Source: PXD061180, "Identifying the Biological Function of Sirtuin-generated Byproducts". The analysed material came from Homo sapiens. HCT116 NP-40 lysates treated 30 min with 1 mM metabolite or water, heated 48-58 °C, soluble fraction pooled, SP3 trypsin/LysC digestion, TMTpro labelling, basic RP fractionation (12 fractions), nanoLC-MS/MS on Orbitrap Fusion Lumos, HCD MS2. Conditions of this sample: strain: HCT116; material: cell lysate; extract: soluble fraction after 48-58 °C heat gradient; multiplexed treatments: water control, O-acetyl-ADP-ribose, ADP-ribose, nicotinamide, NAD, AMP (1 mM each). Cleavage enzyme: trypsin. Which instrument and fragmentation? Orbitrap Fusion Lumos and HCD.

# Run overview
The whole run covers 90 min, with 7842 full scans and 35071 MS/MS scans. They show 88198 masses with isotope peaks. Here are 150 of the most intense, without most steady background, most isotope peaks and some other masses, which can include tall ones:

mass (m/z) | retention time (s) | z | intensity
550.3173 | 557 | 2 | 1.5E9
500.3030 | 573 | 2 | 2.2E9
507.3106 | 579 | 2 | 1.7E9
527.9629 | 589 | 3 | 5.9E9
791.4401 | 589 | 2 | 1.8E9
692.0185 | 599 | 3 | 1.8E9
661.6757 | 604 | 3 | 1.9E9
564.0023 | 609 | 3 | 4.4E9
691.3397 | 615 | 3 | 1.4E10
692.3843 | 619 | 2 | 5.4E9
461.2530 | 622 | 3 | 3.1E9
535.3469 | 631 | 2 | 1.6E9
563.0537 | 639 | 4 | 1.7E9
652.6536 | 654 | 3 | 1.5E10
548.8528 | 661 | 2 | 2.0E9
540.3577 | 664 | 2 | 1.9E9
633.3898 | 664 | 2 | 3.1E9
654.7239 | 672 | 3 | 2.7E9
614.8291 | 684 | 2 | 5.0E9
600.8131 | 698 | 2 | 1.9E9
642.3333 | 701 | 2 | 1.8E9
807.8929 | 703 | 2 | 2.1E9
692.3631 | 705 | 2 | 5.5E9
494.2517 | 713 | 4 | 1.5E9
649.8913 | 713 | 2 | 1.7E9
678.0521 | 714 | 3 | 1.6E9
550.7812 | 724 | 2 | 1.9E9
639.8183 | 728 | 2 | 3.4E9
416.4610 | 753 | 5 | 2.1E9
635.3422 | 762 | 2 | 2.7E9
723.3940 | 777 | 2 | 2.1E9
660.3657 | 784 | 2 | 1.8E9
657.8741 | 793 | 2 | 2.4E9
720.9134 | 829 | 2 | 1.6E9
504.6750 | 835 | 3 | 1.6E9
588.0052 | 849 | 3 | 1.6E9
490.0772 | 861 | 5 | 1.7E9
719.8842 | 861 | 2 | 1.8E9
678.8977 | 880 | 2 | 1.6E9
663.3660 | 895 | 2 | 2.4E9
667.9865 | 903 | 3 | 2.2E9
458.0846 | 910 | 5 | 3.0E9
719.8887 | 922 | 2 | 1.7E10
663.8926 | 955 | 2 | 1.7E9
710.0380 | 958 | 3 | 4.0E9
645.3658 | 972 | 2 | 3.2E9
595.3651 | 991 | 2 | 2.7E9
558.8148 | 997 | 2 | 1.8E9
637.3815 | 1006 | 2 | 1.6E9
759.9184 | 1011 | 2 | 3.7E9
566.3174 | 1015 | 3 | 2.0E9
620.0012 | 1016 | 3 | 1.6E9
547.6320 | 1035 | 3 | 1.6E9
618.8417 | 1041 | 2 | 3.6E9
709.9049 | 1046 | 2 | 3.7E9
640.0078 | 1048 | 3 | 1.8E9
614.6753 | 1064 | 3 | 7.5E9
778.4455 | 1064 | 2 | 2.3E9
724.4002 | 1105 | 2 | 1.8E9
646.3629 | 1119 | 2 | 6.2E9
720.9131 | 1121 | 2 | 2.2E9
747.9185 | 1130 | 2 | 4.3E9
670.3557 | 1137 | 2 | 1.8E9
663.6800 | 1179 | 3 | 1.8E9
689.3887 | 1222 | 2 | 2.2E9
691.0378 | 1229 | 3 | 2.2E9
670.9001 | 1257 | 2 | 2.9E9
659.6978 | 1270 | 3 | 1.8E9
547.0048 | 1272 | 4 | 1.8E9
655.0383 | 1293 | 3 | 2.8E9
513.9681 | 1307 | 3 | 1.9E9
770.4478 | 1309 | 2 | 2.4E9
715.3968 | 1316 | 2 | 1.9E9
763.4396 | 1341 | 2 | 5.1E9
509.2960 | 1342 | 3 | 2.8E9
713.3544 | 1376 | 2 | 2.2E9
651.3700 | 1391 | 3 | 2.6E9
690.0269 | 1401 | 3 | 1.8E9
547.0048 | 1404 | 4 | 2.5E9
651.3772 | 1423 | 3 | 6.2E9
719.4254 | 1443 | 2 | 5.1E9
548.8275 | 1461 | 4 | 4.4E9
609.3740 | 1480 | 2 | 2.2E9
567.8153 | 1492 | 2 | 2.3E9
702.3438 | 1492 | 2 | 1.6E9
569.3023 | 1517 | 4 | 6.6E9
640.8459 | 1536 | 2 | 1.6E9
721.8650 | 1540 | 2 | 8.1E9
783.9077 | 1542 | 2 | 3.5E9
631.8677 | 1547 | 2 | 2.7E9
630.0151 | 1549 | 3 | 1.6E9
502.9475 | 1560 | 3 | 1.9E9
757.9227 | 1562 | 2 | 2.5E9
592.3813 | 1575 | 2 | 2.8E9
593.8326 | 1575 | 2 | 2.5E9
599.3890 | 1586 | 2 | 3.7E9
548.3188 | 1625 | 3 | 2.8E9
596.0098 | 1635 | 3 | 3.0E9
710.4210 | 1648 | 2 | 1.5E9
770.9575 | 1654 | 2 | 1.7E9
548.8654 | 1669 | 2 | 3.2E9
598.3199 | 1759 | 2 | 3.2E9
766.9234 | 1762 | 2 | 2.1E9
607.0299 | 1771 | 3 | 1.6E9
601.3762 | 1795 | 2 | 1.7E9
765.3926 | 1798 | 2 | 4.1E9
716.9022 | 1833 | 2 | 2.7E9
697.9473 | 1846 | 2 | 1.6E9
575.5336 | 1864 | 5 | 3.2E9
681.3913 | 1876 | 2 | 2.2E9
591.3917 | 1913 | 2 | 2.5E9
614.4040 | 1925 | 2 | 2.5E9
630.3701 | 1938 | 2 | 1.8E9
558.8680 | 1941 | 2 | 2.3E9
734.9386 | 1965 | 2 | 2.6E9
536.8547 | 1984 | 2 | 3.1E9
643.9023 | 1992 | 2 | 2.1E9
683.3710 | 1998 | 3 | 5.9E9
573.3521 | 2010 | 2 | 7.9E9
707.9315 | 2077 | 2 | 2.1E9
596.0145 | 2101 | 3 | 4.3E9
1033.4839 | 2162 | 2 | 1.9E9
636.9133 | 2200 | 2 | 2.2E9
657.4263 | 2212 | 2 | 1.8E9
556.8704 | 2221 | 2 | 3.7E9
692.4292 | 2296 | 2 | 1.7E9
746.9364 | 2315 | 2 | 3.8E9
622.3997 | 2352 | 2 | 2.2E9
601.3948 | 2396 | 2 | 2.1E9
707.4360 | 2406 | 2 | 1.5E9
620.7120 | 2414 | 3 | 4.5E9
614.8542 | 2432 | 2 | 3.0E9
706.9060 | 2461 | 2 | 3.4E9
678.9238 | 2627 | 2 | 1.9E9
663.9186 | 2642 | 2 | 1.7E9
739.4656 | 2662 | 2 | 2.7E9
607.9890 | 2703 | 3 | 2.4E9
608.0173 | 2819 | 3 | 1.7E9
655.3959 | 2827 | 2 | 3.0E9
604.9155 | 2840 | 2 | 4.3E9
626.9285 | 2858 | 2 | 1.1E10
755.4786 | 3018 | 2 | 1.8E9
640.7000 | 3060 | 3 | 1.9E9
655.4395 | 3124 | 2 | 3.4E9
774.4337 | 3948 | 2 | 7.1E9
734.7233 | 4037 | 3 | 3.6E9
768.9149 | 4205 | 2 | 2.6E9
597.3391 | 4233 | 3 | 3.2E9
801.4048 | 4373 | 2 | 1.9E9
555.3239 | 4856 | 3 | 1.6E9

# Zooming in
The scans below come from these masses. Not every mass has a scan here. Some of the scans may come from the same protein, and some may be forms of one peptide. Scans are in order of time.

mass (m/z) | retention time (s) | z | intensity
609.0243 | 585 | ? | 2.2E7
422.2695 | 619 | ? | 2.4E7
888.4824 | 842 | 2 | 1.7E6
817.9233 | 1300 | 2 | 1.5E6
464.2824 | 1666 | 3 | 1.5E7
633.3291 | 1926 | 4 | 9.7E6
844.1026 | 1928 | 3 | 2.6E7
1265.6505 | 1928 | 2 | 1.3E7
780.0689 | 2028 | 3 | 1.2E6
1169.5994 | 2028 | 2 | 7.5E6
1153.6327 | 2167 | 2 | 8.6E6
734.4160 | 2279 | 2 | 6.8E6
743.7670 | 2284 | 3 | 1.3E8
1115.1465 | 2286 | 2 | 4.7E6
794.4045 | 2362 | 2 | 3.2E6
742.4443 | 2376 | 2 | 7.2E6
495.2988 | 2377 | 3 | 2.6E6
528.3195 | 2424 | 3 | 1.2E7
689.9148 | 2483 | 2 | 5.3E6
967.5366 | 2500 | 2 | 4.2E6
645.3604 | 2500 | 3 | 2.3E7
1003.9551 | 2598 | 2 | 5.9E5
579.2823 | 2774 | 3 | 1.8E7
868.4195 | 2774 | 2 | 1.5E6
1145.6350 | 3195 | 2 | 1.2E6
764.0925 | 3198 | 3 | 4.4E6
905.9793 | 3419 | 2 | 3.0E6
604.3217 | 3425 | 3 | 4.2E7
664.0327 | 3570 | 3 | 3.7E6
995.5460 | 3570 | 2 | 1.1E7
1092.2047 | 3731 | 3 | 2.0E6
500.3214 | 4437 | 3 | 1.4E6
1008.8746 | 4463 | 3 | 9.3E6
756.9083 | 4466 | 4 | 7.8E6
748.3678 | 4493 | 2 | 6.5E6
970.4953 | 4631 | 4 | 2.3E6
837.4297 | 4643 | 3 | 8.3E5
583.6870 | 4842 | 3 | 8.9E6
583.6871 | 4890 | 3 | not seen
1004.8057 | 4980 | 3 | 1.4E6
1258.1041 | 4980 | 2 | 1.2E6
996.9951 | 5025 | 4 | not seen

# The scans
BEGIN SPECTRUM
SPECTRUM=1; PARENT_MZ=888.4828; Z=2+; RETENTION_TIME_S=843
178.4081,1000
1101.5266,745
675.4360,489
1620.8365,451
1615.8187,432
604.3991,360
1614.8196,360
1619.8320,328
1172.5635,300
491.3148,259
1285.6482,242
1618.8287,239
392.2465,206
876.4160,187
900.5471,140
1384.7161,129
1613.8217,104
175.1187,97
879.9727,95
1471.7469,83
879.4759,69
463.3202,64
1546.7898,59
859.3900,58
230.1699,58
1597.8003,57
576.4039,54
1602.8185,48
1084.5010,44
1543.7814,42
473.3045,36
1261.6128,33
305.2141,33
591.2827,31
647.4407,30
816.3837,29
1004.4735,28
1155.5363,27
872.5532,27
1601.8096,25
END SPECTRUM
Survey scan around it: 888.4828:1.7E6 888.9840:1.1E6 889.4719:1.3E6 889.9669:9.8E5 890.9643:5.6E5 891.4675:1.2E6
Assignments: 175.1187 y1 | 305.2141 cleaved tag | 392.2465 b1 | 463.3202 a2 | 473.3045 b2-H2O | 491.3148 b2 | 576.4039 a3 | 591.2827 y5 | 604.3991 b3 | 647.4407 a4 | 675.4360 b4 | 859.3900 y8-NH3 | 872.5532 a6 | 876.4160 y8 | 879.4759 precursor-H2O++ | 879.9727 precursor-NH3++ | 900.5471 b6 | 1004.4735 y9 | 1084.5010 y10-NH3 | 1101.5266 y10 | 1155.5363 y11-NH3 | 1172.5635 y11 | 1285.6482 y12 | 1384.7161 y13
Best candidate: [TMTpro]-SVLAPQPSTSNSQR (0.99)
From: Proline/serine-rich coiled-coil protein 1 (PSRC1, Q6PGN9)

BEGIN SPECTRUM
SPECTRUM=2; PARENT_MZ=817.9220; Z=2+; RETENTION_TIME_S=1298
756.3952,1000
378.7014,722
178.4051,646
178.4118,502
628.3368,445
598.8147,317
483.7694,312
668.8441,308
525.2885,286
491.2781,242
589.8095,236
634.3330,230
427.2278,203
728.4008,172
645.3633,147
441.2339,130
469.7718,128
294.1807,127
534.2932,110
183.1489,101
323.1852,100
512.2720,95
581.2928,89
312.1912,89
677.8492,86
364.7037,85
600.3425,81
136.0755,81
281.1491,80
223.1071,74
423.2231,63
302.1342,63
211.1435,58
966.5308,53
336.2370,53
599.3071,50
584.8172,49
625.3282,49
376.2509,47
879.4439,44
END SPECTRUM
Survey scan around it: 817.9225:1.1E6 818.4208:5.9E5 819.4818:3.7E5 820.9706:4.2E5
Assignments: 136.0755 imm Y | 183.1489 internal PL-CO | 211.1435 internal PL | 281.1491 y2 | 294.1807 internal PLT-H2O | 302.1342 internal TEA | 312.1912 internal PLT | 376.2509 b1 | 441.2339 internal PLTE | 483.7694 b6++ | 491.2781 b2 | 512.2720 internal PLTEA | 525.2885 b7-H2O++ | 534.2932 b7++ | 589.8095 b8-H2O++ | 598.8147 b8++ | 599.3071 internal PLTEAS | 600.3425 a3 | 625.3282 b9-H2O++ | 628.3368 b3 | 634.3330 b9++ | 668.8441 b10-H2O++ | 677.8492 b10++ | 728.4008 a4 | 756.3952 b4 | 879.4439 y8 | 966.5308 b6
Best candidate: [TMTpro]-ADHQPLTEASYV (0.99)
From: Small ribosomal subunit protein uS2 (RPSA, P08865) (or a close relative)

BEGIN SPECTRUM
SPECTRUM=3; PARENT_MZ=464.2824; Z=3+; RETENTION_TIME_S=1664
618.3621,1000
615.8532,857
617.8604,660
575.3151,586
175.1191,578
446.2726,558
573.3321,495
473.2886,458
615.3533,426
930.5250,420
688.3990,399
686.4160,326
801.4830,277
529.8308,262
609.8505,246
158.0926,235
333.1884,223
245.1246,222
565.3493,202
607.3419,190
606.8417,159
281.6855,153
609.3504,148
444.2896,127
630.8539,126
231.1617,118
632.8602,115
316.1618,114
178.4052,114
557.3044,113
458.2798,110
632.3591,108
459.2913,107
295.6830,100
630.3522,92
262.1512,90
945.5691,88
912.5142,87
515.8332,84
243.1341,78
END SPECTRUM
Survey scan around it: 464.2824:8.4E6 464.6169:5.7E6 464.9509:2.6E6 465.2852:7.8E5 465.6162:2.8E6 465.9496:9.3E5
Assignments: 158.0926 y1-NH3 | 175.1191 y1 | 231.1617 b1++ | 243.1341 internal EL | 245.1246 y2-NH3 | 262.1512 y2 | 295.6830 b2++ | 316.1618 y3-NH3 | 333.1884 y3 | 446.2726 y4 | 458.2798 precursor-H2O+++ | 473.2886 b5++ | 529.8308 b6++ | 557.3044 y5-H2O | 565.3493 b7++ | 573.3321 b2-NH3 | 575.3151 y5 | 686.4160 b3-NH3 | 688.3990 y6 | 801.4830 y7 | 912.5142 y8-H2O | 930.5250 y8 | 945.5691 b5
Best candidate: [TMTpro]-RELLELASR (0.99)
From: Vigilin (HDLBP, Q00341)

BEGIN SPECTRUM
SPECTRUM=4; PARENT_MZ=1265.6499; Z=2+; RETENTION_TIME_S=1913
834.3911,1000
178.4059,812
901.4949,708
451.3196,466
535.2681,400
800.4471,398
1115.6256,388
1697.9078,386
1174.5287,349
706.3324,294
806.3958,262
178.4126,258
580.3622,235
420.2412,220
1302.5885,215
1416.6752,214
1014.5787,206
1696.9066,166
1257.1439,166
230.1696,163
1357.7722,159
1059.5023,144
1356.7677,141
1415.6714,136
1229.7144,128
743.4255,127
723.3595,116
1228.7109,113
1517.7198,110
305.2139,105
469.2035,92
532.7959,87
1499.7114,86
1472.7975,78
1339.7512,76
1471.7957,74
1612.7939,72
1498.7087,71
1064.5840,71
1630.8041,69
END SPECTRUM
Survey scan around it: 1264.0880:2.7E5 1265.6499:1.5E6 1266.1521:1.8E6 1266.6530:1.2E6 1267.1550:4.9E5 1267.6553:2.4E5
Assignments: 305.2139 cleaved tag | 420.2412 b1 | 451.3196 y1 | 469.2035 internal QPQD | 535.2681 b2 | 580.3622 y2 | 706.3324 b4 | 743.4255 y3 | 800.4471 y4 | 806.3958 a5 | 834.3911 b5 | 901.4949 y5 | 1014.5787 y6 | 1059.5023 b7 | 1115.6256 y7 | 1174.5287 b8 | 1228.7109 y8 | 1229.7144 y8 isotope | 1257.1439 precursor-NH3++ | 1302.5885 b9 | 1339.7512 y9-NH3 | 1356.7677 y9 | 1357.7722 y9 isotope | 1415.6714 b10 | 1416.6752 b10 isotope | 1471.7957 y10 | 1472.7975 y10 isotope | 1498.7087 b11-H2O | 1499.7114 b11-H2O isotope | 1696.9066 y12
Best candidate: [TMTpro]-DDGNQPQDQITITGYEK[TMTpro] (0.99)
From: Vigilin (HDLBP, Q00341)

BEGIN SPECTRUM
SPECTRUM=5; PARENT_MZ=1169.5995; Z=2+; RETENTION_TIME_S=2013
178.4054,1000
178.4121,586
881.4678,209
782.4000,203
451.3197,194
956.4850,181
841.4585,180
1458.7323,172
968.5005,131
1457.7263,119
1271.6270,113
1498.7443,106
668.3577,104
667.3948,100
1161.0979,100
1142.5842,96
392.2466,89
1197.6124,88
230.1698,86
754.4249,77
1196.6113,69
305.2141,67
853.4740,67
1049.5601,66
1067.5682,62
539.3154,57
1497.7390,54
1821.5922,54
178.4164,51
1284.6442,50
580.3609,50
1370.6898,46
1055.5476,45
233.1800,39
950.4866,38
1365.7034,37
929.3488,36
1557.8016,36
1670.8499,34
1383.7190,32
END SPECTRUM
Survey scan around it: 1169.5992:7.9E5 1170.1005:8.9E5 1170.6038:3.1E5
Assignments: 305.2141 cleaved tag | 392.2466 b1 | 451.3197 y1 | 539.3154 b2 | 580.3609 y2 | 667.3948 y3 | 668.3577 b3 | 754.4249 y4 | 782.4000 b4 | 841.4585 y5 | 853.4740 a5 | 881.4678 b5 | 950.4866 b6-H2O | 956.4850 y6 | 968.5005 b6 | 1049.5601 b7-H2O | 1055.5476 y7 | 1067.5682 b7 | 1142.5842 y8 | 1196.6113 b8 | 1197.6124 b8 isotope | 1271.6270 y9 | 1370.6898 y10 | 1457.7263 y11 | 1458.7323 y11 isotope | 1497.7390 b11 | 1670.8499 y13
Best candidate: [TMTpro]-SFENVSVESVDSSSEK[TMTpro] (0.99)
From: Rho GTPase-activating protein 29 (ARHGAP29, Q52LW3)

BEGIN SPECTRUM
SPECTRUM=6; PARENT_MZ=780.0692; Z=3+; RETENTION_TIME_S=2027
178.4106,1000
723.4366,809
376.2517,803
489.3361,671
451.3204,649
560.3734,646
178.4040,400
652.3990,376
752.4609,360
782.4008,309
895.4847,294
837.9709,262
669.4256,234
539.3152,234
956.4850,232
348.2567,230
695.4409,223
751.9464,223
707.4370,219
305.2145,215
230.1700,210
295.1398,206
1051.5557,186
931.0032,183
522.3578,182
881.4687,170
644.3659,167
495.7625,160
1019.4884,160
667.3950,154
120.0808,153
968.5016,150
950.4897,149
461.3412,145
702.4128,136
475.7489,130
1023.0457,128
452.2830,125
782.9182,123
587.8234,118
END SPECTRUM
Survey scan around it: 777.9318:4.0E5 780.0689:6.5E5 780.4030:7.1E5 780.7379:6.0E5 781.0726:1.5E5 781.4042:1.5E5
The same neutral mass as scan 5, in a different charge state and at about the same time. Recurring here: that scan's b2, b4, b5, b6, y1, y3 and y6.
Assignments: 120.0808 imm F | 305.2145 cleaved tag | 451.3204 y1 | 539.3152 b2 | 667.3950 y3 | 782.4008 b4 | 881.4687 b5 | 950.4897 b6-H2O | 956.4850 y6 | 968.5016 b6
Best candidate: [TMTpro]-SFENVSVESVDSSSEK[TMTpro] (0.90)
From: Rho GTPase-activating protein 29 (ARHGAP29, Q52LW3)

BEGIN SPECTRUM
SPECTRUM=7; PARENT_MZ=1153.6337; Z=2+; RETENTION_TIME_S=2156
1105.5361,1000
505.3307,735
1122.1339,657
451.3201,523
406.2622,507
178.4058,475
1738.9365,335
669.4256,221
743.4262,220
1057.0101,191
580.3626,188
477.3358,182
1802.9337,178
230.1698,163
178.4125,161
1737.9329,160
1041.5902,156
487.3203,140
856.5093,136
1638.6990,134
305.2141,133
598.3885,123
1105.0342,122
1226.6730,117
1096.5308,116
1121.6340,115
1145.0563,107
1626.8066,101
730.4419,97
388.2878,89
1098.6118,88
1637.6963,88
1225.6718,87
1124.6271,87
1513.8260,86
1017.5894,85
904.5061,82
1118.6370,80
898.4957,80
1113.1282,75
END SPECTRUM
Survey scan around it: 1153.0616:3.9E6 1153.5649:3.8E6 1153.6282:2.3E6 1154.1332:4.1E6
Assignments: 305.2141 cleaved tag | 406.2622 b1 | 451.3201 y1 | 477.3358 a2 | 487.3203 b2-H2O | 505.3307 b2 | 580.3626 y2 | 730.4419 b4 | 743.4262 y3 | 856.5093 y4 | 904.5061 b6 | 1017.5894 b7 | 1041.5902 y6 | 1118.6370 b8 | 1121.6340 precursor-CH4SO++ | 1124.6271 y7-CH4SO | 1225.6718 y8-CH4SO | 1226.6730 y8-CH4SO isotope | 1737.9329 y13-CH4SO
Best candidate: [TMTpro]-TVPQSSLTM[Oxidation]GQLYEK[TMTpro] (0.99)
From: Gamma-aminobutyric acid receptor-associated protein-like 2 (GABARAPL2, P60520)

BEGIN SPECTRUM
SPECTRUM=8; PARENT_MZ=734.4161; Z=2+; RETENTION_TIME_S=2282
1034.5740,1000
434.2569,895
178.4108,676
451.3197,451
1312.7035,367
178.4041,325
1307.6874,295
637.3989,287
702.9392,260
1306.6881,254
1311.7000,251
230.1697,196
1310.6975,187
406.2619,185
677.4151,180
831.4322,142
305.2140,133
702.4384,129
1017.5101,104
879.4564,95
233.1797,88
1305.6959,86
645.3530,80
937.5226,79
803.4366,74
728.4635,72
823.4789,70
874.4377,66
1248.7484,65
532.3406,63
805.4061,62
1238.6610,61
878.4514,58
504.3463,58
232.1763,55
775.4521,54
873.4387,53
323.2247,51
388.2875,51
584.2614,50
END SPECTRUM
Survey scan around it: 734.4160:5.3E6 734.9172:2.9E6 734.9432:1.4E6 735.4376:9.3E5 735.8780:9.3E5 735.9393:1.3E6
Assignments: 305.2140 cleaved tag | 406.2619 a1 | 434.2569 b1 | 451.3197 y1 | 584.2614 internal PGGWW | 637.3989 y2 | 645.3530 b4 | 803.4366 a5 | 823.4789 y3 | 831.4322 b5 | 937.5226 y5 | 1017.5101 b6 | 1034.5740 y6
Best candidate: [TMTpro]-EPGGWWK[TMTpro] (0.99)
From: 1-phosphatidylinositol 4,5-bisphosphate phosphodiesterase gamma-2 (PLCG2, P16885)

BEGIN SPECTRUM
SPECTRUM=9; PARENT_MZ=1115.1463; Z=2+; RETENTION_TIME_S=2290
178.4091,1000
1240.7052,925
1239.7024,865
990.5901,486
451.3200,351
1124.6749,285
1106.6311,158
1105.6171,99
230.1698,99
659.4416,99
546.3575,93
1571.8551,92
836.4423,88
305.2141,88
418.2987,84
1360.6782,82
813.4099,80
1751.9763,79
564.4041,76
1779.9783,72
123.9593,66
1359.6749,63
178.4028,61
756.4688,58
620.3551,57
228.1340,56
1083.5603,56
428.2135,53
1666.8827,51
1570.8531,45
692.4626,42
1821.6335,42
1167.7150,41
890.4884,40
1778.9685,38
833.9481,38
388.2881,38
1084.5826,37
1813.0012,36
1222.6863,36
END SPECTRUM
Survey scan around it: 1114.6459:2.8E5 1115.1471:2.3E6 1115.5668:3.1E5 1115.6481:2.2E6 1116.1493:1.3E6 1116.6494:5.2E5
Assignments: 305.2141 cleaved tag | 418.2987 b1 | 451.3200 y1 | 546.3575 b2 | 564.4041 y2 | 620.3551 b8++ | 659.4416 b3 | 692.4626 y3 | 990.5901 y6 | 1105.6171 y7 | 1106.6311 precursor-NH3++ | 1124.6749 b7 | 1222.6863 b8-NH3 | 1239.7024 b8 | 1240.7052 b8 isotope | 1570.8531 y11 | 1778.9685 b13 | 1779.9783 b13 isotope
Best candidate: [TMTpro]-IQIPRPDDPSNQIK[TMTpro] (0.99)
From: Vigilin (HDLBP, Q00341)

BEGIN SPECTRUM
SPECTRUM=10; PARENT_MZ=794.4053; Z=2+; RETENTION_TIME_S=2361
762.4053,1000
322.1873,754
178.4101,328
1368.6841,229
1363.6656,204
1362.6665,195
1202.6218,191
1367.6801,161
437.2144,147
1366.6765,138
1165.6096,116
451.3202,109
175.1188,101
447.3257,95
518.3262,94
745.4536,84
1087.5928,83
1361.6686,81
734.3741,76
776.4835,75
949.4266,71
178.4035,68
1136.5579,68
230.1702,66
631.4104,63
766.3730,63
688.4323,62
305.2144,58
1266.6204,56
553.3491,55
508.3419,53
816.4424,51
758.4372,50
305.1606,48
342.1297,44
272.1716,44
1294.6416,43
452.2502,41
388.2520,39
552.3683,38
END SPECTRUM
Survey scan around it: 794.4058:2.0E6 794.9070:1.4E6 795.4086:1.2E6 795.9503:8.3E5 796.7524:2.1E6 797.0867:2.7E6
Assignments: 175.1188 y1 | 305.1606 y2-NH3 | 305.2144 cleaved tag | 322.1873 y2 | 437.2144 y3 | 452.2502 b1 | 758.4372 b4-CH4SO | 762.4053 precursor-CH4SO++ | 766.3730 y6 | 1087.5928 b7-CH4SO | 1136.5579 y9 | 1202.6218 b8-CH4SO | 1266.6204 b8
Best candidate: [TMTpro]-M[Oxidation]IQETLDDFR (0.99)
From: Protein NEDD1 (NEDD1, Q8NHV4)

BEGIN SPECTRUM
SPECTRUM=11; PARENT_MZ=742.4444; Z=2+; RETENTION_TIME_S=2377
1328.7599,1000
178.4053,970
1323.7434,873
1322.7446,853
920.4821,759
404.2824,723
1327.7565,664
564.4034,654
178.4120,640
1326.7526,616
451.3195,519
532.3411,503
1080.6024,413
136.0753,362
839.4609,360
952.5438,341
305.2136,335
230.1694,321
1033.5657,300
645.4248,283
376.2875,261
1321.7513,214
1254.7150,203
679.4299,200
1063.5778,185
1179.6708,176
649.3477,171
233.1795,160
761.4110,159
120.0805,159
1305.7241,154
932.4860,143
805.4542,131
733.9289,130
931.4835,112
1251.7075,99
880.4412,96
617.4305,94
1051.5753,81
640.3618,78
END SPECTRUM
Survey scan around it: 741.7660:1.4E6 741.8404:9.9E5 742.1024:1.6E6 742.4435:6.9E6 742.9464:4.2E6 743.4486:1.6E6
Assignments: 305.2136 cleaved tag | 376.2875 a1 | 404.2824 b1 | 451.3195 y1 | 532.3411 b2 | 564.4034 y2 | 617.4305 a3 | 645.4248 b3 | 679.4299 y3 | 733.9289 precursor-NH3++ | 805.4542 b4 | 839.4609 y4 | 920.4821 b5 | 952.5438 y5 | 1033.5657 b6 | 1063.5778 y6-NH3 | 1080.6024 y6
Best candidate: [TMTpro]-VQLC[Carbamidomethyl]DLK[TMTpro] (0.99)
From: DNA excision repair protein ERCC-8 (ERCC8, Q13216)

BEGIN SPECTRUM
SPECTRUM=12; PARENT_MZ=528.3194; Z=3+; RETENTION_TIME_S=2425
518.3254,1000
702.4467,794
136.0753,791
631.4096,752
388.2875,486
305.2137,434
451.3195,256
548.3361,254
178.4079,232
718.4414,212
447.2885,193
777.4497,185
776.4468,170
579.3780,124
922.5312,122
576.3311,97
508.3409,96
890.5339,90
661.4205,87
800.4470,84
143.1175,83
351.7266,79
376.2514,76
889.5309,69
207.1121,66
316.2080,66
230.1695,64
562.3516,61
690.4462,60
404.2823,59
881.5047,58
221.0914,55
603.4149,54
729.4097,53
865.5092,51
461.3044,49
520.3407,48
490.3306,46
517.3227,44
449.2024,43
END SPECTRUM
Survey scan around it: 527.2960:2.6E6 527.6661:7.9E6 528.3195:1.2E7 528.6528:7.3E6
Assignments: 305.2137 cleaved tag | 451.3195 y1 | 562.3516 y2-H2O | 603.4149 a3 | 631.4096 b3 | 661.4205 y3-H2O | 690.4462 a4 | 718.4414 b4 | 865.5092 y4
Best candidate: [TMTpro]-NIVSWVEK[TMTpro] (0.85) or [TMTpro]-NVISWVEK[TMTpro] (0.05)
From: Rho GTPase-activating protein 29 (ARHGAP29, Q52LW3)

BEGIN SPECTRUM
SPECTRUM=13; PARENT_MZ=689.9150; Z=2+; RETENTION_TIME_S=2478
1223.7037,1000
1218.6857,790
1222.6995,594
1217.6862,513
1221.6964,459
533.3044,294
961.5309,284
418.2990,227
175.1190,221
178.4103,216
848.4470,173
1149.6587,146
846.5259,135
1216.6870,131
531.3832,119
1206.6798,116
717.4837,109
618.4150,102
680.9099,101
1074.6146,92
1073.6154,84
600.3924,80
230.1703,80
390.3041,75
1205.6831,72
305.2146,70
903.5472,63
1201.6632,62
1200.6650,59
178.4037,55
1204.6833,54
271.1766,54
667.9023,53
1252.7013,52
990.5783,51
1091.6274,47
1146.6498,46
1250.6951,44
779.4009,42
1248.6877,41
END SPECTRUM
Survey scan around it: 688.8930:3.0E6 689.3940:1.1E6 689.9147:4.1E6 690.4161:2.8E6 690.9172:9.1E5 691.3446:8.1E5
Assignments: 175.1190 y1 | 271.1766 y2-NH3 | 305.2146 cleaved tag | 390.3041 a1 | 418.2990 b1 | 531.3832 b2 | 533.3044 y5 | 618.4150 b3 | 680.9099 precursor-H2O++ | 717.4837 b4 | 846.5259 b5 | 848.4470 y8 | 903.5472 b6 | 961.5309 y9 | 990.5783 b7 | 1073.6154 b8-H2O | 1074.6146 b8-H2O isotope | 1091.6274 b8
Best candidate: [TMTpro]-LLSVEGSTLR (0.99)
From: Unconventional myosin-Ic (MYO1C, O00159)

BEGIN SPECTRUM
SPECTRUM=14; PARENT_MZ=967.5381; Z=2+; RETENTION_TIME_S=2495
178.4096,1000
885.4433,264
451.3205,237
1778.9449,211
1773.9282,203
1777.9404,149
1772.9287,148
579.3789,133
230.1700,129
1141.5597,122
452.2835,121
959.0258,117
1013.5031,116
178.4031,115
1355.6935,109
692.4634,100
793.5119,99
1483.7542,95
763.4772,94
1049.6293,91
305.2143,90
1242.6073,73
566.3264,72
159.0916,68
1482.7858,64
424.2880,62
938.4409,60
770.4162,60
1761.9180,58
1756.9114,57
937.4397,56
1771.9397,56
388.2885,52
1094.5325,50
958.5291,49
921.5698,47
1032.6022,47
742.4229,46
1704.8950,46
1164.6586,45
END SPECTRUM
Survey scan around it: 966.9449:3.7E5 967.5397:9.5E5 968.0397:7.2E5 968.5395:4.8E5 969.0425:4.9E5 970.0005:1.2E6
Assignments: 305.2143 cleaved tag | 424.2880 a1 | 451.3205 y1 | 452.2835 b1 | 566.3264 b2 | 579.3789 y2 | 692.4634 y3 | 742.4229 a4 | 770.4162 b4 | 793.5119 y4 | 885.4433 b5 | 921.5698 y5 | 958.5291 precursor-H2O++ | 959.0258 precursor-NH3++ | 1013.5031 b6 | 1032.6022 y6-NH3 | 1049.6293 y6 | 1141.5597 b7 | 1164.6586 y7 | 1242.6073 b8 | 1355.6935 b9 | 1482.7858 y10 | 1483.7542 b10
Best candidate: [TMTpro]-FNGFDQQTLQK[TMTpro] (0.99)
From: Rho GTPase-activating protein 29 (ARHGAP29, Q52LW3)

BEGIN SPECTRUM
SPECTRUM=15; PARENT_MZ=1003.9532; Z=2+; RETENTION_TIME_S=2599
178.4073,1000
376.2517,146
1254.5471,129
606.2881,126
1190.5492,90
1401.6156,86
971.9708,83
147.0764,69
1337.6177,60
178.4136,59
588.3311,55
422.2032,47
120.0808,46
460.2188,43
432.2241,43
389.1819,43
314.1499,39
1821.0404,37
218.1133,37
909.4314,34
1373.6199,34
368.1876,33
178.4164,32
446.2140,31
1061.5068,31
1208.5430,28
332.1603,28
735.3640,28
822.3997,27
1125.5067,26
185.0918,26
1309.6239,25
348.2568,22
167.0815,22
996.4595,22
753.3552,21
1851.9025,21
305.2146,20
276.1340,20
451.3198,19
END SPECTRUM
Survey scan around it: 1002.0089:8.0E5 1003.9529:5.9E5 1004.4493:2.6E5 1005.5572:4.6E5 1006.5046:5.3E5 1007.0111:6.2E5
Assignments: 120.0808 imm F | 147.0764 y1 | 218.1133 y2 | 276.1340 internal FGA | 305.2146 cleaved tag | 314.1499 internal FPS-H2O | 332.1603 internal FPS | 348.2568 a1 | 376.2517 b1 | 389.1819 internal PSFG | 422.2032 y4 | 460.2188 internal PSFGA | 588.3311 b3 | 606.2881 y6 | 735.3640 b4 | 753.3552 y7 | 822.3997 b5 | 909.4314 b6 | 996.4595 b7 | 1061.5068 b8-CH4SO | 1125.5067 b8 | 1190.5492 b9-CH4SO | 1254.5471 b9 | 1337.6177 b10-CH4SO | 1373.6199 a10 | 1401.6156 b10
Best candidate: [TMTpro]-APDM[Oxidation]SSSEEFPSFGAQ (0.99)
From: Vigilin (HDLBP, Q00341)

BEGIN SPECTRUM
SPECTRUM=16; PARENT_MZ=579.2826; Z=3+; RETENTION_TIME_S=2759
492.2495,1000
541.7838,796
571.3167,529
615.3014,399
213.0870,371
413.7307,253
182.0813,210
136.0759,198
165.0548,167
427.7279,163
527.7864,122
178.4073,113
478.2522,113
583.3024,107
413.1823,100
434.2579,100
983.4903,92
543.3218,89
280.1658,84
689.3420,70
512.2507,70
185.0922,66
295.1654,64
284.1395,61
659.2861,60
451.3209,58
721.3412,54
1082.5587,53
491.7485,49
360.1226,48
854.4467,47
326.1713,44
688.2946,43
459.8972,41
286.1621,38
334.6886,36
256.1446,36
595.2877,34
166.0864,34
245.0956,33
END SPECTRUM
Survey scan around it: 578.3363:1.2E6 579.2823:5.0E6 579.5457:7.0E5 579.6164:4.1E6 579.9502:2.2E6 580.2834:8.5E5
Assignments: 136.0759 imm Y | 182.0813 y1 | 185.0922 internal PD-CO | 213.0870 internal PD | 245.0956 internal M[Oxidation]P | 256.1446 internal PW-CO | 284.1395 internal PW | 286.1621 b2++ | 295.1654 y2 | 326.1713 internal PDL | 334.6886 b3++ | 360.1226 internal M[Oxidation]PD | 413.1823 internal PWE | 427.7279 b4++ | 434.2579 b1 | 492.2495 b5++ | 512.2507 internal PWEV | 541.7838 b6++ | 543.3218 a2 | 571.3167 b2 | 615.3014 b7++ | 659.2861 internal PWEVM[Oxidation] | 721.3412 b9++ | 854.4467 b4 | 983.4903 b5 | 1082.5587 b6
Best candidate: [TMTpro]-EHPWEVM[Oxidation]PDLY (0.99)
From: Small ribosomal subunit protein uS2 (RPSA, P08865) (or a close relative)

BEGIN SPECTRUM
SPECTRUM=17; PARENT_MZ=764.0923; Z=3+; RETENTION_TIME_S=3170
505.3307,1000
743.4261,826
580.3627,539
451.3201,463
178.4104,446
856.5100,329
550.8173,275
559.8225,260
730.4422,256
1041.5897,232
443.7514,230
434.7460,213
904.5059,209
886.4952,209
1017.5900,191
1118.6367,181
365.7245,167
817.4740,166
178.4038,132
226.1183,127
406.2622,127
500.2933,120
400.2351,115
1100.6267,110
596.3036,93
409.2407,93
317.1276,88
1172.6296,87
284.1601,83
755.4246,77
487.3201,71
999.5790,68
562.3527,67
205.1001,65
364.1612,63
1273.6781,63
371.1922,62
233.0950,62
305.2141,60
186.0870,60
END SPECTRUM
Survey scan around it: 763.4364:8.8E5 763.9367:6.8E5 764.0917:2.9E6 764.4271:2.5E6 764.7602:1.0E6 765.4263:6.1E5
Relative to scan 7, this peptide measures about 16.00 Da lighter. Shared peaks include that scan's b6, b7, b8, y1, y2, y3, y4 and y6.
Assignments: 186.0870 internal GQ | 205.1001 internal TM-CO | 226.1183 internal PQ | 233.0950 internal TM | 305.2141 cleaved tag | 317.1276 internal MGQ | 406.2622 b1 | 451.3201 y1 | 487.3201 b2-H2O | 505.3307 b2 | 562.3527 y2-H2O | 580.3627 y2 | 730.4422 b4 | 743.4261 y3 | 817.4740 b5 | 856.5100 y4 | 886.4952 b6-H2O | 904.5059 b6 | 999.5790 b7-H2O | 1017.5900 b7 | 1041.5897 y6 | 1100.6267 b8-H2O | 1118.6367 b8 | 1172.6296 y7 | 1273.6781 y8
Best candidate: [TMTpro]-TVPQSSLTMGQLYEK[TMTpro] (0.99)
From: Gamma-aminobutyric acid receptor-associated protein-like 2 (GABARAPL2, P60520)

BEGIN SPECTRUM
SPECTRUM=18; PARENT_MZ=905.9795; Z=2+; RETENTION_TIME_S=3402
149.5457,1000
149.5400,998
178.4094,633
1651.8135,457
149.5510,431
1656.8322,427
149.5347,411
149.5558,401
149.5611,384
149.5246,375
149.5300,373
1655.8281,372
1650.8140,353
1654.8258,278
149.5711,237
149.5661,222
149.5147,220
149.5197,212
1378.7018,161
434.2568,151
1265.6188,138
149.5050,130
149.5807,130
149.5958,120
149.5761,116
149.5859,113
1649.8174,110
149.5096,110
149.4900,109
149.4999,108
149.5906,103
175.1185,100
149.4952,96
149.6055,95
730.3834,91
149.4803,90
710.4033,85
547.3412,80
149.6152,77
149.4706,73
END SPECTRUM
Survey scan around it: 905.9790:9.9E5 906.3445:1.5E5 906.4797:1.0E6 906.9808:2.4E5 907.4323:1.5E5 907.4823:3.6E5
Assignments: 175.1185 y1 | 434.2568 b1 | 547.3412 b2 | 710.4033 b3 | 730.3834 y6
Best candidate: [TMTpro]-ELYLEEALQNER (0.90)
From: Ethylmalonyl-CoA decarboxylase (ECHDC1, Q9NTX5)

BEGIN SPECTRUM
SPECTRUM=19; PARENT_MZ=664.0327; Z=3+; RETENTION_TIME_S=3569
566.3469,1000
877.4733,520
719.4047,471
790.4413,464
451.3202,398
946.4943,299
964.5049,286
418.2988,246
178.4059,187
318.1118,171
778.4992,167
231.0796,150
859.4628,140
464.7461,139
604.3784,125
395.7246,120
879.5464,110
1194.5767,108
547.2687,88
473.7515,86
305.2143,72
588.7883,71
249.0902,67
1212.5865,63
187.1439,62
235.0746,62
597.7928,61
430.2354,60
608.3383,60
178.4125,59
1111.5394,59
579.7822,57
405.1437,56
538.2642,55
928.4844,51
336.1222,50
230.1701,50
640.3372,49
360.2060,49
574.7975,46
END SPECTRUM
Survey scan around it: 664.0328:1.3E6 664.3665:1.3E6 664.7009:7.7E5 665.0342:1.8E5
Assignments: 231.0796 internal M[Oxidation]T-H2O | 235.0746 internal SM[Oxidation] | 249.0902 internal M[Oxidation]T | 305.2143 cleaved tag | 318.1118 internal SM[Oxidation]T-H2O | 336.1222 internal SM[Oxidation]T | 418.2988 b1 | 451.3202 y1 | 566.3469 y2 | 604.3784 b2 | 719.4047 b3 | 778.4992 y4 | 790.4413 b4 | 859.4628 b5-H2O | 877.4733 b5 | 879.5464 y5 | 946.4943 b6-H2O | 964.5049 b6 | 1111.5394 b7 | 1194.5767 b8-H2O | 1212.5865 b8
Best candidate: [TMTpro]-IWDASSM[Oxidation]TLVDK[TMTpro] (0.99)
From: Protein NEDD1 (NEDD1, Q8NHV4)

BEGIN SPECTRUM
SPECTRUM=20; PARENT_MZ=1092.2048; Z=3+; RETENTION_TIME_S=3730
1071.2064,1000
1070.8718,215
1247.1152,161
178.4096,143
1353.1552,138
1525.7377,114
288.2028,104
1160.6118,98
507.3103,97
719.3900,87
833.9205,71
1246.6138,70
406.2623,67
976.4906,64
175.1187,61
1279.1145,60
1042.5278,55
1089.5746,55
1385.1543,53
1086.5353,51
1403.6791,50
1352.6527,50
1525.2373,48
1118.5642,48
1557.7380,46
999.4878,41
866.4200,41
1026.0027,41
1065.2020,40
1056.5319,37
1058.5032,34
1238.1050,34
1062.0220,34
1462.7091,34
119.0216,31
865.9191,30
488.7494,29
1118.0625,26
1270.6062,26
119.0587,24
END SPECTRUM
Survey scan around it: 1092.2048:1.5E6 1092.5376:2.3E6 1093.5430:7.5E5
Assignments: no ion series assigned
Best candidate: unassigned

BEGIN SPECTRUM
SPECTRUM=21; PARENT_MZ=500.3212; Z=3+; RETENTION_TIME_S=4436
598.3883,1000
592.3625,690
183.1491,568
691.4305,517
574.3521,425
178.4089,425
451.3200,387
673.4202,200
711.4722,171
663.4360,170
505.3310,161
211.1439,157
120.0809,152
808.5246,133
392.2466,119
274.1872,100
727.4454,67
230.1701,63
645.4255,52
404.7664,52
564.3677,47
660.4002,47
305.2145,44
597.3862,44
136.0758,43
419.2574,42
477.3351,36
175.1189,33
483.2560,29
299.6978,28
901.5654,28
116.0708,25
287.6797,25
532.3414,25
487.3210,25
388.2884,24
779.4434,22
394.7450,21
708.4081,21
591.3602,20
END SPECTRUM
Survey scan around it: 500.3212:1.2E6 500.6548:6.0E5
Assignments: 120.0809 imm F | 183.1491 internal PI-CO | 211.1439 internal PI | 299.6978 y2++ | 305.2145 cleaved tag | 392.2466 b1 | 404.7664 y4++ | 451.3200 y1 | 477.3351 a2 | 487.3210 b2-H2O | 505.3310 b2 | 564.3677 a3 | 574.3521 b3-H2O | 592.3625 b3 | 598.3883 y2 | 663.4360 a4 | 673.4202 b4-H2O | 691.4305 b4 | 711.4722 y3 | 808.5246 y4 | 901.5654 b6
Best candidate: [TMTpro]-SISVPIFK[TMTpro] (0.99)
From: Vigilin (HDLBP, Q00341)

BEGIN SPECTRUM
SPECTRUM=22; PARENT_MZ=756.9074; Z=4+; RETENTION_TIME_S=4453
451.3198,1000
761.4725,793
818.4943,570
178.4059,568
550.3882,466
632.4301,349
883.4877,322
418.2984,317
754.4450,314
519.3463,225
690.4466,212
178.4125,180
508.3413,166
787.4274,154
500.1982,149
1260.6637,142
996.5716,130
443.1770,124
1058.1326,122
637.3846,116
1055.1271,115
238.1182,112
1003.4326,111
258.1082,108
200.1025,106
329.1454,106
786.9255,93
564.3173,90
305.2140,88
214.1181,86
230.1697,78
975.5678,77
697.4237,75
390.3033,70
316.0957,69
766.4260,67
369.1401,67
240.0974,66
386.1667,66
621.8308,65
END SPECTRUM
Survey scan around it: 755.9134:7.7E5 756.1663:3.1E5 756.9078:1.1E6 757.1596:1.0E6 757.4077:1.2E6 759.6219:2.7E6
Assignments: 200.1025 internal AQ | 214.1181 internal VN | 240.0974 internal QE-H2O | 258.1082 internal QE | 305.2140 cleaved tag | 329.1454 internal DVN | 386.1667 internal QEQ | 390.3033 a1 | 418.2984 b1 | 443.1770 internal PTED | 451.3198 y1 | 519.3463 b2 | 550.3882 y2 | 632.4301 b3 | 690.4466 y4-CH4SO | 697.4237 y3 | 754.4450 y4 | 761.4725 b4 | 818.4943 b5 | 883.4877 y5 | 996.5716 y6 | 1260.6637 b9
Best candidate: [TMTpro]-ITLEGPTEDVNVAQEQIEGM[Oxidation]VK[TMTpro] (0.99)
From: Vigilin (HDLBP, Q00341)

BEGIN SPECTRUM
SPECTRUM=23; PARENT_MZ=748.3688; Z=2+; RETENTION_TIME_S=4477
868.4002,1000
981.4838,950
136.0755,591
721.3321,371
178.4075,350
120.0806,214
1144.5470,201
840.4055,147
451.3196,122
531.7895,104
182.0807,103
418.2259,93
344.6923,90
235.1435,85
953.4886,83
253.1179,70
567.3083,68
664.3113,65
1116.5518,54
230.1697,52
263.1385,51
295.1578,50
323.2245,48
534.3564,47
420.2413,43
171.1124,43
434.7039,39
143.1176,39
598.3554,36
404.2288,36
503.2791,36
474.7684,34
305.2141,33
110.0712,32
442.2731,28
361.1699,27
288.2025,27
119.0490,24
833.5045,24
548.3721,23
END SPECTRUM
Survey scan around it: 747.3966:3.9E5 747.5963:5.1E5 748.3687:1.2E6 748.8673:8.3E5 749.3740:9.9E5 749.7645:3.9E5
Assignments: 120.0806 imm F | 136.0755 imm Y | 143.1176 internal VA-CO | 171.1124 internal VA | 182.0807 y1 | 235.1435 internal YV-CO | 253.1179 y2 | 263.1385 internal YV | 305.2141 cleaved tag | 420.2413 b1 | 664.3113 b3 | 721.3321 b4 | 840.4055 a5 | 868.4002 b5 | 953.4886 a6 | 981.4838 b6 | 1116.5518 a7 | 1144.5470 b7
Best candidate: [TMTpro]-DEDGFLYVAY (0.99)
From: Gamma-aminobutyric acid receptor-associated protein-like 2 (GABARAPL2, P60520)

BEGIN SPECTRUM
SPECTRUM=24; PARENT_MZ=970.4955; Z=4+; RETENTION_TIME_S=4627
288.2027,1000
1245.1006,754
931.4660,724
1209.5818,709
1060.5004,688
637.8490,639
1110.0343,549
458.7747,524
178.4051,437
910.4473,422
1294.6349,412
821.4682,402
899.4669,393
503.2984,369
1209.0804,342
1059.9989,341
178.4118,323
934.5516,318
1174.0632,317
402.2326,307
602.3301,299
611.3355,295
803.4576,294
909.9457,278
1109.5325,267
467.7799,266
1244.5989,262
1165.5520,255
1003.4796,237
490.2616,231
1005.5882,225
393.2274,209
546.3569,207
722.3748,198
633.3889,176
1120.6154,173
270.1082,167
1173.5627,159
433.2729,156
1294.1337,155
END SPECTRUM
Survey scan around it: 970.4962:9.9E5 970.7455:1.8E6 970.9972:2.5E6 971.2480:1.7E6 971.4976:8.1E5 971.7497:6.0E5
Assignments: 288.2027 y2 | 433.2729 b1 | 490.2616 y4 | 546.3569 b2 | 633.3889 b3 | 722.3748 y12++ | 803.4576 b5-H2O | 821.4682 b5 | 909.9457 y15++ | 910.4473 y15++ isotope | 934.5516 b6 | 1005.5882 b7 | 1059.9989 y18++ | 1060.5004 y18++ isotope | 1109.5325 y19++ | 1110.0343 y19++ isotope | 1120.6154 b8 | 1173.5627 y20++ | 1174.0632 y20++ isotope | 1209.0804 y21++ | 1209.5818 y21++ isotope | 1244.5989 y22++ | 1245.1006 y22++ isotope | 1294.1337 y23++ | 1294.6349 y23++ isotope
Best candidate: [TMTpro]-QISSTLADTAVAAQVNGEPYDLERPLETDSDLR (0.99)
From: Threonine--tRNA ligase, mitochondrial (TARS2, Q9BW92)

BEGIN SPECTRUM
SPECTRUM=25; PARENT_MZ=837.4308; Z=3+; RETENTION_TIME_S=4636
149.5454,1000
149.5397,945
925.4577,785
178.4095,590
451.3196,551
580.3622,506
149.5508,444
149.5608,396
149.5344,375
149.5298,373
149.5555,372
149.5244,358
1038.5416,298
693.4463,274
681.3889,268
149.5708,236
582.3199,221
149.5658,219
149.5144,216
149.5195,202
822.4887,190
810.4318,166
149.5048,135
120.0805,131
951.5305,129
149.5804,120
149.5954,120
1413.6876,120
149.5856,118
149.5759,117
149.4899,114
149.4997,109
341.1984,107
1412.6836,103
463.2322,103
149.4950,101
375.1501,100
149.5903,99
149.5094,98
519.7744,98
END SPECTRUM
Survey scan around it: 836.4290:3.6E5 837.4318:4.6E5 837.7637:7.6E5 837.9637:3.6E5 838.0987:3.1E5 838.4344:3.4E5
Assignments: 120.0805 imm F | 375.1501 internal STAD | 451.3196 y1 | 580.3622 y2 | 582.3199 b2 | 681.3889 b3 | 693.4463 y3 | 810.4318 b4 | 822.4887 y4 | 925.4577 b5 | 951.5305 y5 | 1038.5416 b6 | 1412.6836 b10 | 1413.6876 b10 isotope
Best candidate: [TMTpro]-NYVEDISTADFEELEK[TMTpro] (0.99)
From: 1-phosphatidylinositol 4,5-bisphosphate phosphodiesterase gamma-2 (PLCG2, P16885)

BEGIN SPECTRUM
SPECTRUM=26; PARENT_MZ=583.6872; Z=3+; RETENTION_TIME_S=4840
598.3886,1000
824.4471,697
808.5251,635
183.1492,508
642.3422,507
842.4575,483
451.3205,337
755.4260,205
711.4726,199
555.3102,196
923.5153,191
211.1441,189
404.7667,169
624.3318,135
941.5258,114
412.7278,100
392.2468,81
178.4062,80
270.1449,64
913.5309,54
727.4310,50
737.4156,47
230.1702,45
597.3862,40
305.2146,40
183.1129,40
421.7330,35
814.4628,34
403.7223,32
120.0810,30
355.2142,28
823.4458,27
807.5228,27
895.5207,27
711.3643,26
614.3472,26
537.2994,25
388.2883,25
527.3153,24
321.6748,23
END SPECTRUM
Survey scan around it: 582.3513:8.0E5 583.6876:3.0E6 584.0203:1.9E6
Against scan 21, this peptide measures about 250.10 Da heavier. Shared peaks include that scan's b1, y1, y2, y3, y4 and y4++. Shifted by that mass: scan 21's b2 to 755.4260 (b4 here), b3 to 842.4575 (b5 here), b4 to 941.5258 (b6 here).
Assignments: 120.0810 imm F | 183.1492 internal PI-CO | 211.1441 internal PI | 305.2146 cleaved tag | 392.2468 b1 | 404.7667 y4++ | 451.3205 y1 | 527.3153 a2 | 537.2994 b2-H2O | 555.3102 b2 | 598.3886 y2 | 614.3472 a3 | 624.3318 b3-H2O | 642.3422 b3 | 711.4726 y3 | 727.4310 a4 | 737.4156 b4-H2O | 755.4260 b4 | 808.5251 y4 | 814.4628 a5 | 824.4471 b5-H2O | 842.4575 b5 | 913.5309 a6 | 923.5153 b6-H2O | 941.5258 b6
Best candidate: [TMTpro]-SYSISVPIFK[TMTpro] (0.99)
From: Vigilin (HDLBP, Q00341)

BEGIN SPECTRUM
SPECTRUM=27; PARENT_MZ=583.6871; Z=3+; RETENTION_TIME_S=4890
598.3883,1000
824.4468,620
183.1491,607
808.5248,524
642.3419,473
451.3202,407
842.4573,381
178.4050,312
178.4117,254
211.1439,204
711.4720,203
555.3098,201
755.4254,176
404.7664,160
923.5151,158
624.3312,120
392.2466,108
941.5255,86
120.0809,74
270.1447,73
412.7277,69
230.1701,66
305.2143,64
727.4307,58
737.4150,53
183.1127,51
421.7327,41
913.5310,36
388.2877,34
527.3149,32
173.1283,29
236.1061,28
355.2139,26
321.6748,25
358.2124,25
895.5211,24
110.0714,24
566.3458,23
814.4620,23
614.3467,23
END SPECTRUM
The same precursor as scan 26. Recurring here: that scan's b4, b5, b6, y1, y2, y3, y4 and y4++.
Assignments: 120.0809 imm F | 183.1491 internal PI-CO | 211.1439 internal PI | 305.2143 cleaved tag | 358.2124 internal PIF | 392.2466 b1 | 404.7664 y4++ | 451.3202 y1 | 527.3149 a2 | 555.3098 b2 | 598.3883 y2 | 614.3467 a3 | 624.3312 b3-H2O | 642.3419 b3 | 711.4720 y3 | 727.4307 a4 | 737.4150 b4-H2O | 755.4254 b4 | 808.5248 y4 | 814.4620 a5 | 824.4468 b5-H2O | 842.4573 b5 | 913.5310 a6 | 923.5151 b6-H2O | 941.5255 b6
Best candidate: [TMTpro]-SYSISVPIFK[TMTpro] (0.99)
From: Vigilin (HDLBP, Q00341)

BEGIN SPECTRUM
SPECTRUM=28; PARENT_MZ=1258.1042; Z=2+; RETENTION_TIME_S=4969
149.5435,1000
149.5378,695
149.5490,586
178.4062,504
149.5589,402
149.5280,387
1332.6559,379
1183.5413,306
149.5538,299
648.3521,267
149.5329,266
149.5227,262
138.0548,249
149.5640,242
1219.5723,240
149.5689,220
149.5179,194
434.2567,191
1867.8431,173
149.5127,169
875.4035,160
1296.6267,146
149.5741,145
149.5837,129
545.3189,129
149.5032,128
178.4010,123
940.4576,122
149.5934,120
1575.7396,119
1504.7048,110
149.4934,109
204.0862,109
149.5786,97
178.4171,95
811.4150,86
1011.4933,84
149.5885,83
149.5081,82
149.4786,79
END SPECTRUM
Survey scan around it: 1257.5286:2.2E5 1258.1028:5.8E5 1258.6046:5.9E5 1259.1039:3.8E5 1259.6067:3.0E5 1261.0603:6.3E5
Assignments: 434.2567 b1 | 545.3189 y4 | 648.3521 b3 | 811.4150 b4 | 875.4035 y6-NH3 | 940.4576 b5 | 1011.4933 b6 | 1183.5413 b8 | 1219.5723 y9 | 1296.6267 b9 | 1332.6559 y10 | 1504.7048 y12 | 1575.7396 y13 | 1867.8431 y15
Best candidate: [TMTpro]-EVDYEAGDIPTEW[Dioxidation]EAWIR (0.35) or another sequence or form (0.65)
From: NADH dehydrogenase [ubiquinone] 1 alpha subcomplex assembly factor 2 (NDUFAF2, Q8N183), if the peptide is right

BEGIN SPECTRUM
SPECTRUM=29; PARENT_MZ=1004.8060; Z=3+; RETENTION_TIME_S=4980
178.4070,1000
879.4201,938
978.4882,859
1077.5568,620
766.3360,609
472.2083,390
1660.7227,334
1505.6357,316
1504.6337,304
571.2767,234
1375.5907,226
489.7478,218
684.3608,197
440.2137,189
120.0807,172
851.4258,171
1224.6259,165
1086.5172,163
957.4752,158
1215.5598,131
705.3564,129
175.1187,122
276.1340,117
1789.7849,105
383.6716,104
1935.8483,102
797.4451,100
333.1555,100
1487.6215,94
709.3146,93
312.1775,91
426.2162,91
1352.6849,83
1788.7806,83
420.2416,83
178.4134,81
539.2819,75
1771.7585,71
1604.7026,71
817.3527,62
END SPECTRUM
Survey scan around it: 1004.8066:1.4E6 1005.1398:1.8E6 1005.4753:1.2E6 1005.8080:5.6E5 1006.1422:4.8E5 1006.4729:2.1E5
Assignments: 120.0807 imm F | 175.1187 y1 | 276.1340 internal FQ | 312.1775 y2 | 333.1555 internal FQG | 420.2416 b1 | 472.2083 y3 | 571.2767 y4 | 684.3608 y5 | 709.3146 b3 | 766.3360 b4 | 797.4451 y6 | 851.4258 a5 | 879.4201 b5 | 957.4752 y7 | 978.4882 b6 | 1077.5568 b7 | 1086.5172 y8 | 1215.5598 y9 | 1224.6259 b8 | 1352.6849 b9 | 1375.5907 y10 | 1504.6337 y11 | 1505.6357 y11 isotope | 1660.7227 y13 | 1771.7585 y14-NH3 | 1788.7806 y14 | 1789.7849 y14 isotope | 1935.8483 y15
Best candidate: [TMTpro]-DC[Carbamidomethyl]EGIVVFQGVEC[Carbamidomethyl]EEC[Carbamidomethyl]LLVC[Carbamidomethyl]HR (0.99)
From: Rho GTPase-activating protein 29 (ARHGAP29, Q52LW3)

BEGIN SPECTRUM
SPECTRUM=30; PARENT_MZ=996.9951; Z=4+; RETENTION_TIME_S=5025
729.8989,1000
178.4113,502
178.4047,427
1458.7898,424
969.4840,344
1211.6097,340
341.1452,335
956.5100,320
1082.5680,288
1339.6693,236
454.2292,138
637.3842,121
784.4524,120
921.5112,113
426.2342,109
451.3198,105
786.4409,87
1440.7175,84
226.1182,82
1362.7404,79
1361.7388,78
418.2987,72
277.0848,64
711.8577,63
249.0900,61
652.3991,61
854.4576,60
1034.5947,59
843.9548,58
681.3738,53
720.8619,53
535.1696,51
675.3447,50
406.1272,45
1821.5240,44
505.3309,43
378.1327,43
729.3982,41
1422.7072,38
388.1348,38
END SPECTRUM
Assignments: 226.1182 internal PQ | 249.0900 internal TM[Oxidation] | 277.0848 internal M[Oxidation]E | 341.1452 internal PQD | 378.1327 internal TM[Oxidation]E | 388.1348 internal EEE | 406.1272 internal M[Oxidation]EE | 418.2987 b1 | 451.3198 y1 | 454.2292 internal EVPQ | 505.3309 b2 | 535.1696 internal M[Oxidation]EEE | 637.3842 y3 | 652.3991 b3 | 675.3447 internal PPTELH | 681.3738 y9++ | 729.8989 y10++ | 784.4524 y4 | 786.4409 y11++ | 843.9548 y12++ | 854.4576 b5 | 921.5112 y5 | 956.5100 y14++ | 969.4840 b6 | 1034.5947 y6 | 1082.5680 b7 | 1211.6097 b8 | 1339.6693 b9 | 1361.7388 y9 | 1362.7404 y9 isotope | 1422.7072 b10-H2O | 1440.7175 b10 | 1458.7898 y10
Best candidate: [TMTpro]-LSFSDDIEQTM[Oxidation]EEEVPQDIPPTELHFGEK[TMTpro] (0.99)
From: 1-phosphatidylinositol 4,5-bisphosphate phosphodiesterase gamma-2 (PLCG2, P16885)

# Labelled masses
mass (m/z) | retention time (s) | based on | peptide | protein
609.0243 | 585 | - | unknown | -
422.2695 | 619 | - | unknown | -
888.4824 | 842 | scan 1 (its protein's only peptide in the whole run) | [TMTpro]-SVLAPQPSTSNSQR | PSRC1 (rests on one peptide)
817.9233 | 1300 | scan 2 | [TMTpro]-ADHQPLTEASYV | RPSA (or a close relative)
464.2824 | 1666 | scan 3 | [TMTpro]-RELLELASR | HDLBP
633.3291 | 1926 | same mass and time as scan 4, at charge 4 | [TMTpro]-DDGNQPQDQITITGYEK[TMTpro] | HDLBP
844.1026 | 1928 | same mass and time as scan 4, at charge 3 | [TMTpro]-DDGNQPQDQITITGYEK[TMTpro] | HDLBP
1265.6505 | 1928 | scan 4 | [TMTpro]-DDGNQPQDQITITGYEK[TMTpro] | HDLBP
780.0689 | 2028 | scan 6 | [TMTpro]-SFENVSVESVDSSSEK[TMTpro] | ARHGAP29
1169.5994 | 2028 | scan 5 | [TMTpro]-SFENVSVESVDSSSEK[TMTpro] | ARHGAP29
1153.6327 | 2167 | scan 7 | [TMTpro]-TVPQSSLTM[Oxidation]GQLYEK[TMTpro] | GABARAPL2
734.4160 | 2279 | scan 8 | [TMTpro]-EPGGWWK[TMTpro] | PLCG2
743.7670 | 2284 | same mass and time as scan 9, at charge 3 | [TMTpro]-IQIPRPDDPSNQIK[TMTpro] | HDLBP
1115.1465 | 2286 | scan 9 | [TMTpro]-IQIPRPDDPSNQIK[TMTpro] | HDLBP
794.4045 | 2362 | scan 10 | [TMTpro]-M[Oxidation]IQETLDDFR | NEDD1
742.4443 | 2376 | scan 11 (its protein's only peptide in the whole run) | [TMTpro]-VQLC[Carbamidomethyl]DLK[TMTpro] | ERCC8 (rests on one peptide)
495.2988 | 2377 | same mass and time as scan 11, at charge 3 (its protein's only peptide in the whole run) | [TMTpro]-VQLC[Carbamidomethyl]DLK[TMTpro] | ERCC8 (rests on one peptide)
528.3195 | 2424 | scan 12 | [TMTpro]-NIVSWVEK[TMTpro] | ARHGAP29
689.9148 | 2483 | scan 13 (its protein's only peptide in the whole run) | [TMTpro]-LLSVEGSTLR | MYO1C (rests on one peptide)
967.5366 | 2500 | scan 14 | [TMTpro]-FNGFDQQTLQK[TMTpro] | ARHGAP29
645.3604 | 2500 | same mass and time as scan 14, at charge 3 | [TMTpro]-FNGFDQQTLQK[TMTpro] | ARHGAP29
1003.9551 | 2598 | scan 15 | [TMTpro]-APDM[Oxidation]SSSEEFPSFGAQ | HDLBP
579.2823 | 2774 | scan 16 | [TMTpro]-EHPWEVM[Oxidation]PDLY | RPSA (or a close relative)
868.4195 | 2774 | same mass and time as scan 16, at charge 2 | [TMTpro]-EHPWEVM[Oxidation]PDLY | RPSA (or a close relative)
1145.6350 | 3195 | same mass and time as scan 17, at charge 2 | [TMTpro]-TVPQSSLTMGQLYEK[TMTpro] | GABARAPL2
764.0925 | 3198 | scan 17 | [TMTpro]-TVPQSSLTMGQLYEK[TMTpro] | GABARAPL2
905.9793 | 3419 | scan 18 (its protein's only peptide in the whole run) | [TMTpro]-ELYLEEALQNER | ECHDC1 (rests on one peptide)
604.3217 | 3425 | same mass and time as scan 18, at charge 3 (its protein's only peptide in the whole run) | [TMTpro]-ELYLEEALQNER | ECHDC1 (rests on one peptide)
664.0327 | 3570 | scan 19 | [TMTpro]-IWDASSM[Oxidation]TLVDK[TMTpro] | NEDD1
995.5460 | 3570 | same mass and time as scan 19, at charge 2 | [TMTpro]-IWDASSM[Oxidation]TLVDK[TMTpro] | NEDD1
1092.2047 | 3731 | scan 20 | unknown | -
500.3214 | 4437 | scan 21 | [TMTpro]-SISVPIFK[TMTpro] | HDLBP
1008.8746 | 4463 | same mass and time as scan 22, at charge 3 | [TMTpro]-ITLEGPTEDVNVAQEQIEGM[Oxidation]VK[TMTpro] | HDLBP
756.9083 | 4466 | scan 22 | [TMTpro]-ITLEGPTEDVNVAQEQIEGM[Oxidation]VK[TMTpro] | HDLBP
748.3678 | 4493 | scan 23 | [TMTpro]-DEDGFLYVAY | GABARAPL2
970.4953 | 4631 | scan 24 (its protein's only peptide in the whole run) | [TMTpro]-QISSTLADTAVAAQVNGEPYDLERPLETDSDLR | TARS2 (rests on one peptide)
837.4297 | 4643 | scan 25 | [TMTpro]-NYVEDISTADFEELEK[TMTpro] | PLCG2
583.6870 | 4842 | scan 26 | [TMTpro]-SYSISVPIFK[TMTpro] | HDLBP
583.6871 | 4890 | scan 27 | [TMTpro]-SYSISVPIFK[TMTpro] | HDLBP
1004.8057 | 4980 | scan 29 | [TMTpro]-DC[Carbamidomethyl]EGIVVFQGVEC[Carbamidomethyl]EEC[Carbamidomethyl]LLVC[Carbamidomethyl]HR | ARHGAP29
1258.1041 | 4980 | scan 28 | [TMTpro]-EVDYEAGDIPTEW[Dioxidation]EAWIR (only a guess) | NDUFAF2, if the peptide is right
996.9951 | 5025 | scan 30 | [TMTpro]-LSFSDDIEQTM[Oxidation]EEEVPQDIPPTELHFGEK[TMTpro] | PLCG2

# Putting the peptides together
- Scans 2 and 16: 2 peptides of Small ribosomal subunit protein uS2 (RPSA, P08865). These scans cover residues 129-140 and 192-202 of its 295 residues. Each could also come from a close relative.
- Scans 3, 4, 9, 15, 21, 22, 26 and 27: 7 peptides of Vigilin (HDLBP, Q00341). These scans cover residues 184-197, 408-429, 495-503, 581-590, 1092-1108 and 1241-1256 of its 1268 residues.
- Scans 5, 6, 12, 14 and 29: 4 peptides of Rho GTPase-activating protein 29 (ARHGAP29, Q52LW3). These scans cover residues 171-186, 221-228, 626-647 and 1069-1079 of its 1261 residues.
- Scans 7, 17 and 23: 2 peptides of Gamma-aminobutyric acid receptor-associated protein-like 2 (GABARAPL2, P60520). These scans cover residues 83-97 and 100-109 of its 117 residues.
- Scans 8, 25 and 30: 3 peptides of 1-phosphatidylinositol 4,5-bisphosphate phosphodiesterase gamma-2 (PLCG2, P16885). These scans cover residues 503-531, 802-808 and 822-837 of its 1265 residues.
- Scans 10 and 19: 2 peptides of Protein NEDD1 (NEDD1, Q8NHV4). These scans cover residues 16-27 and 595-604 of its 660 residues.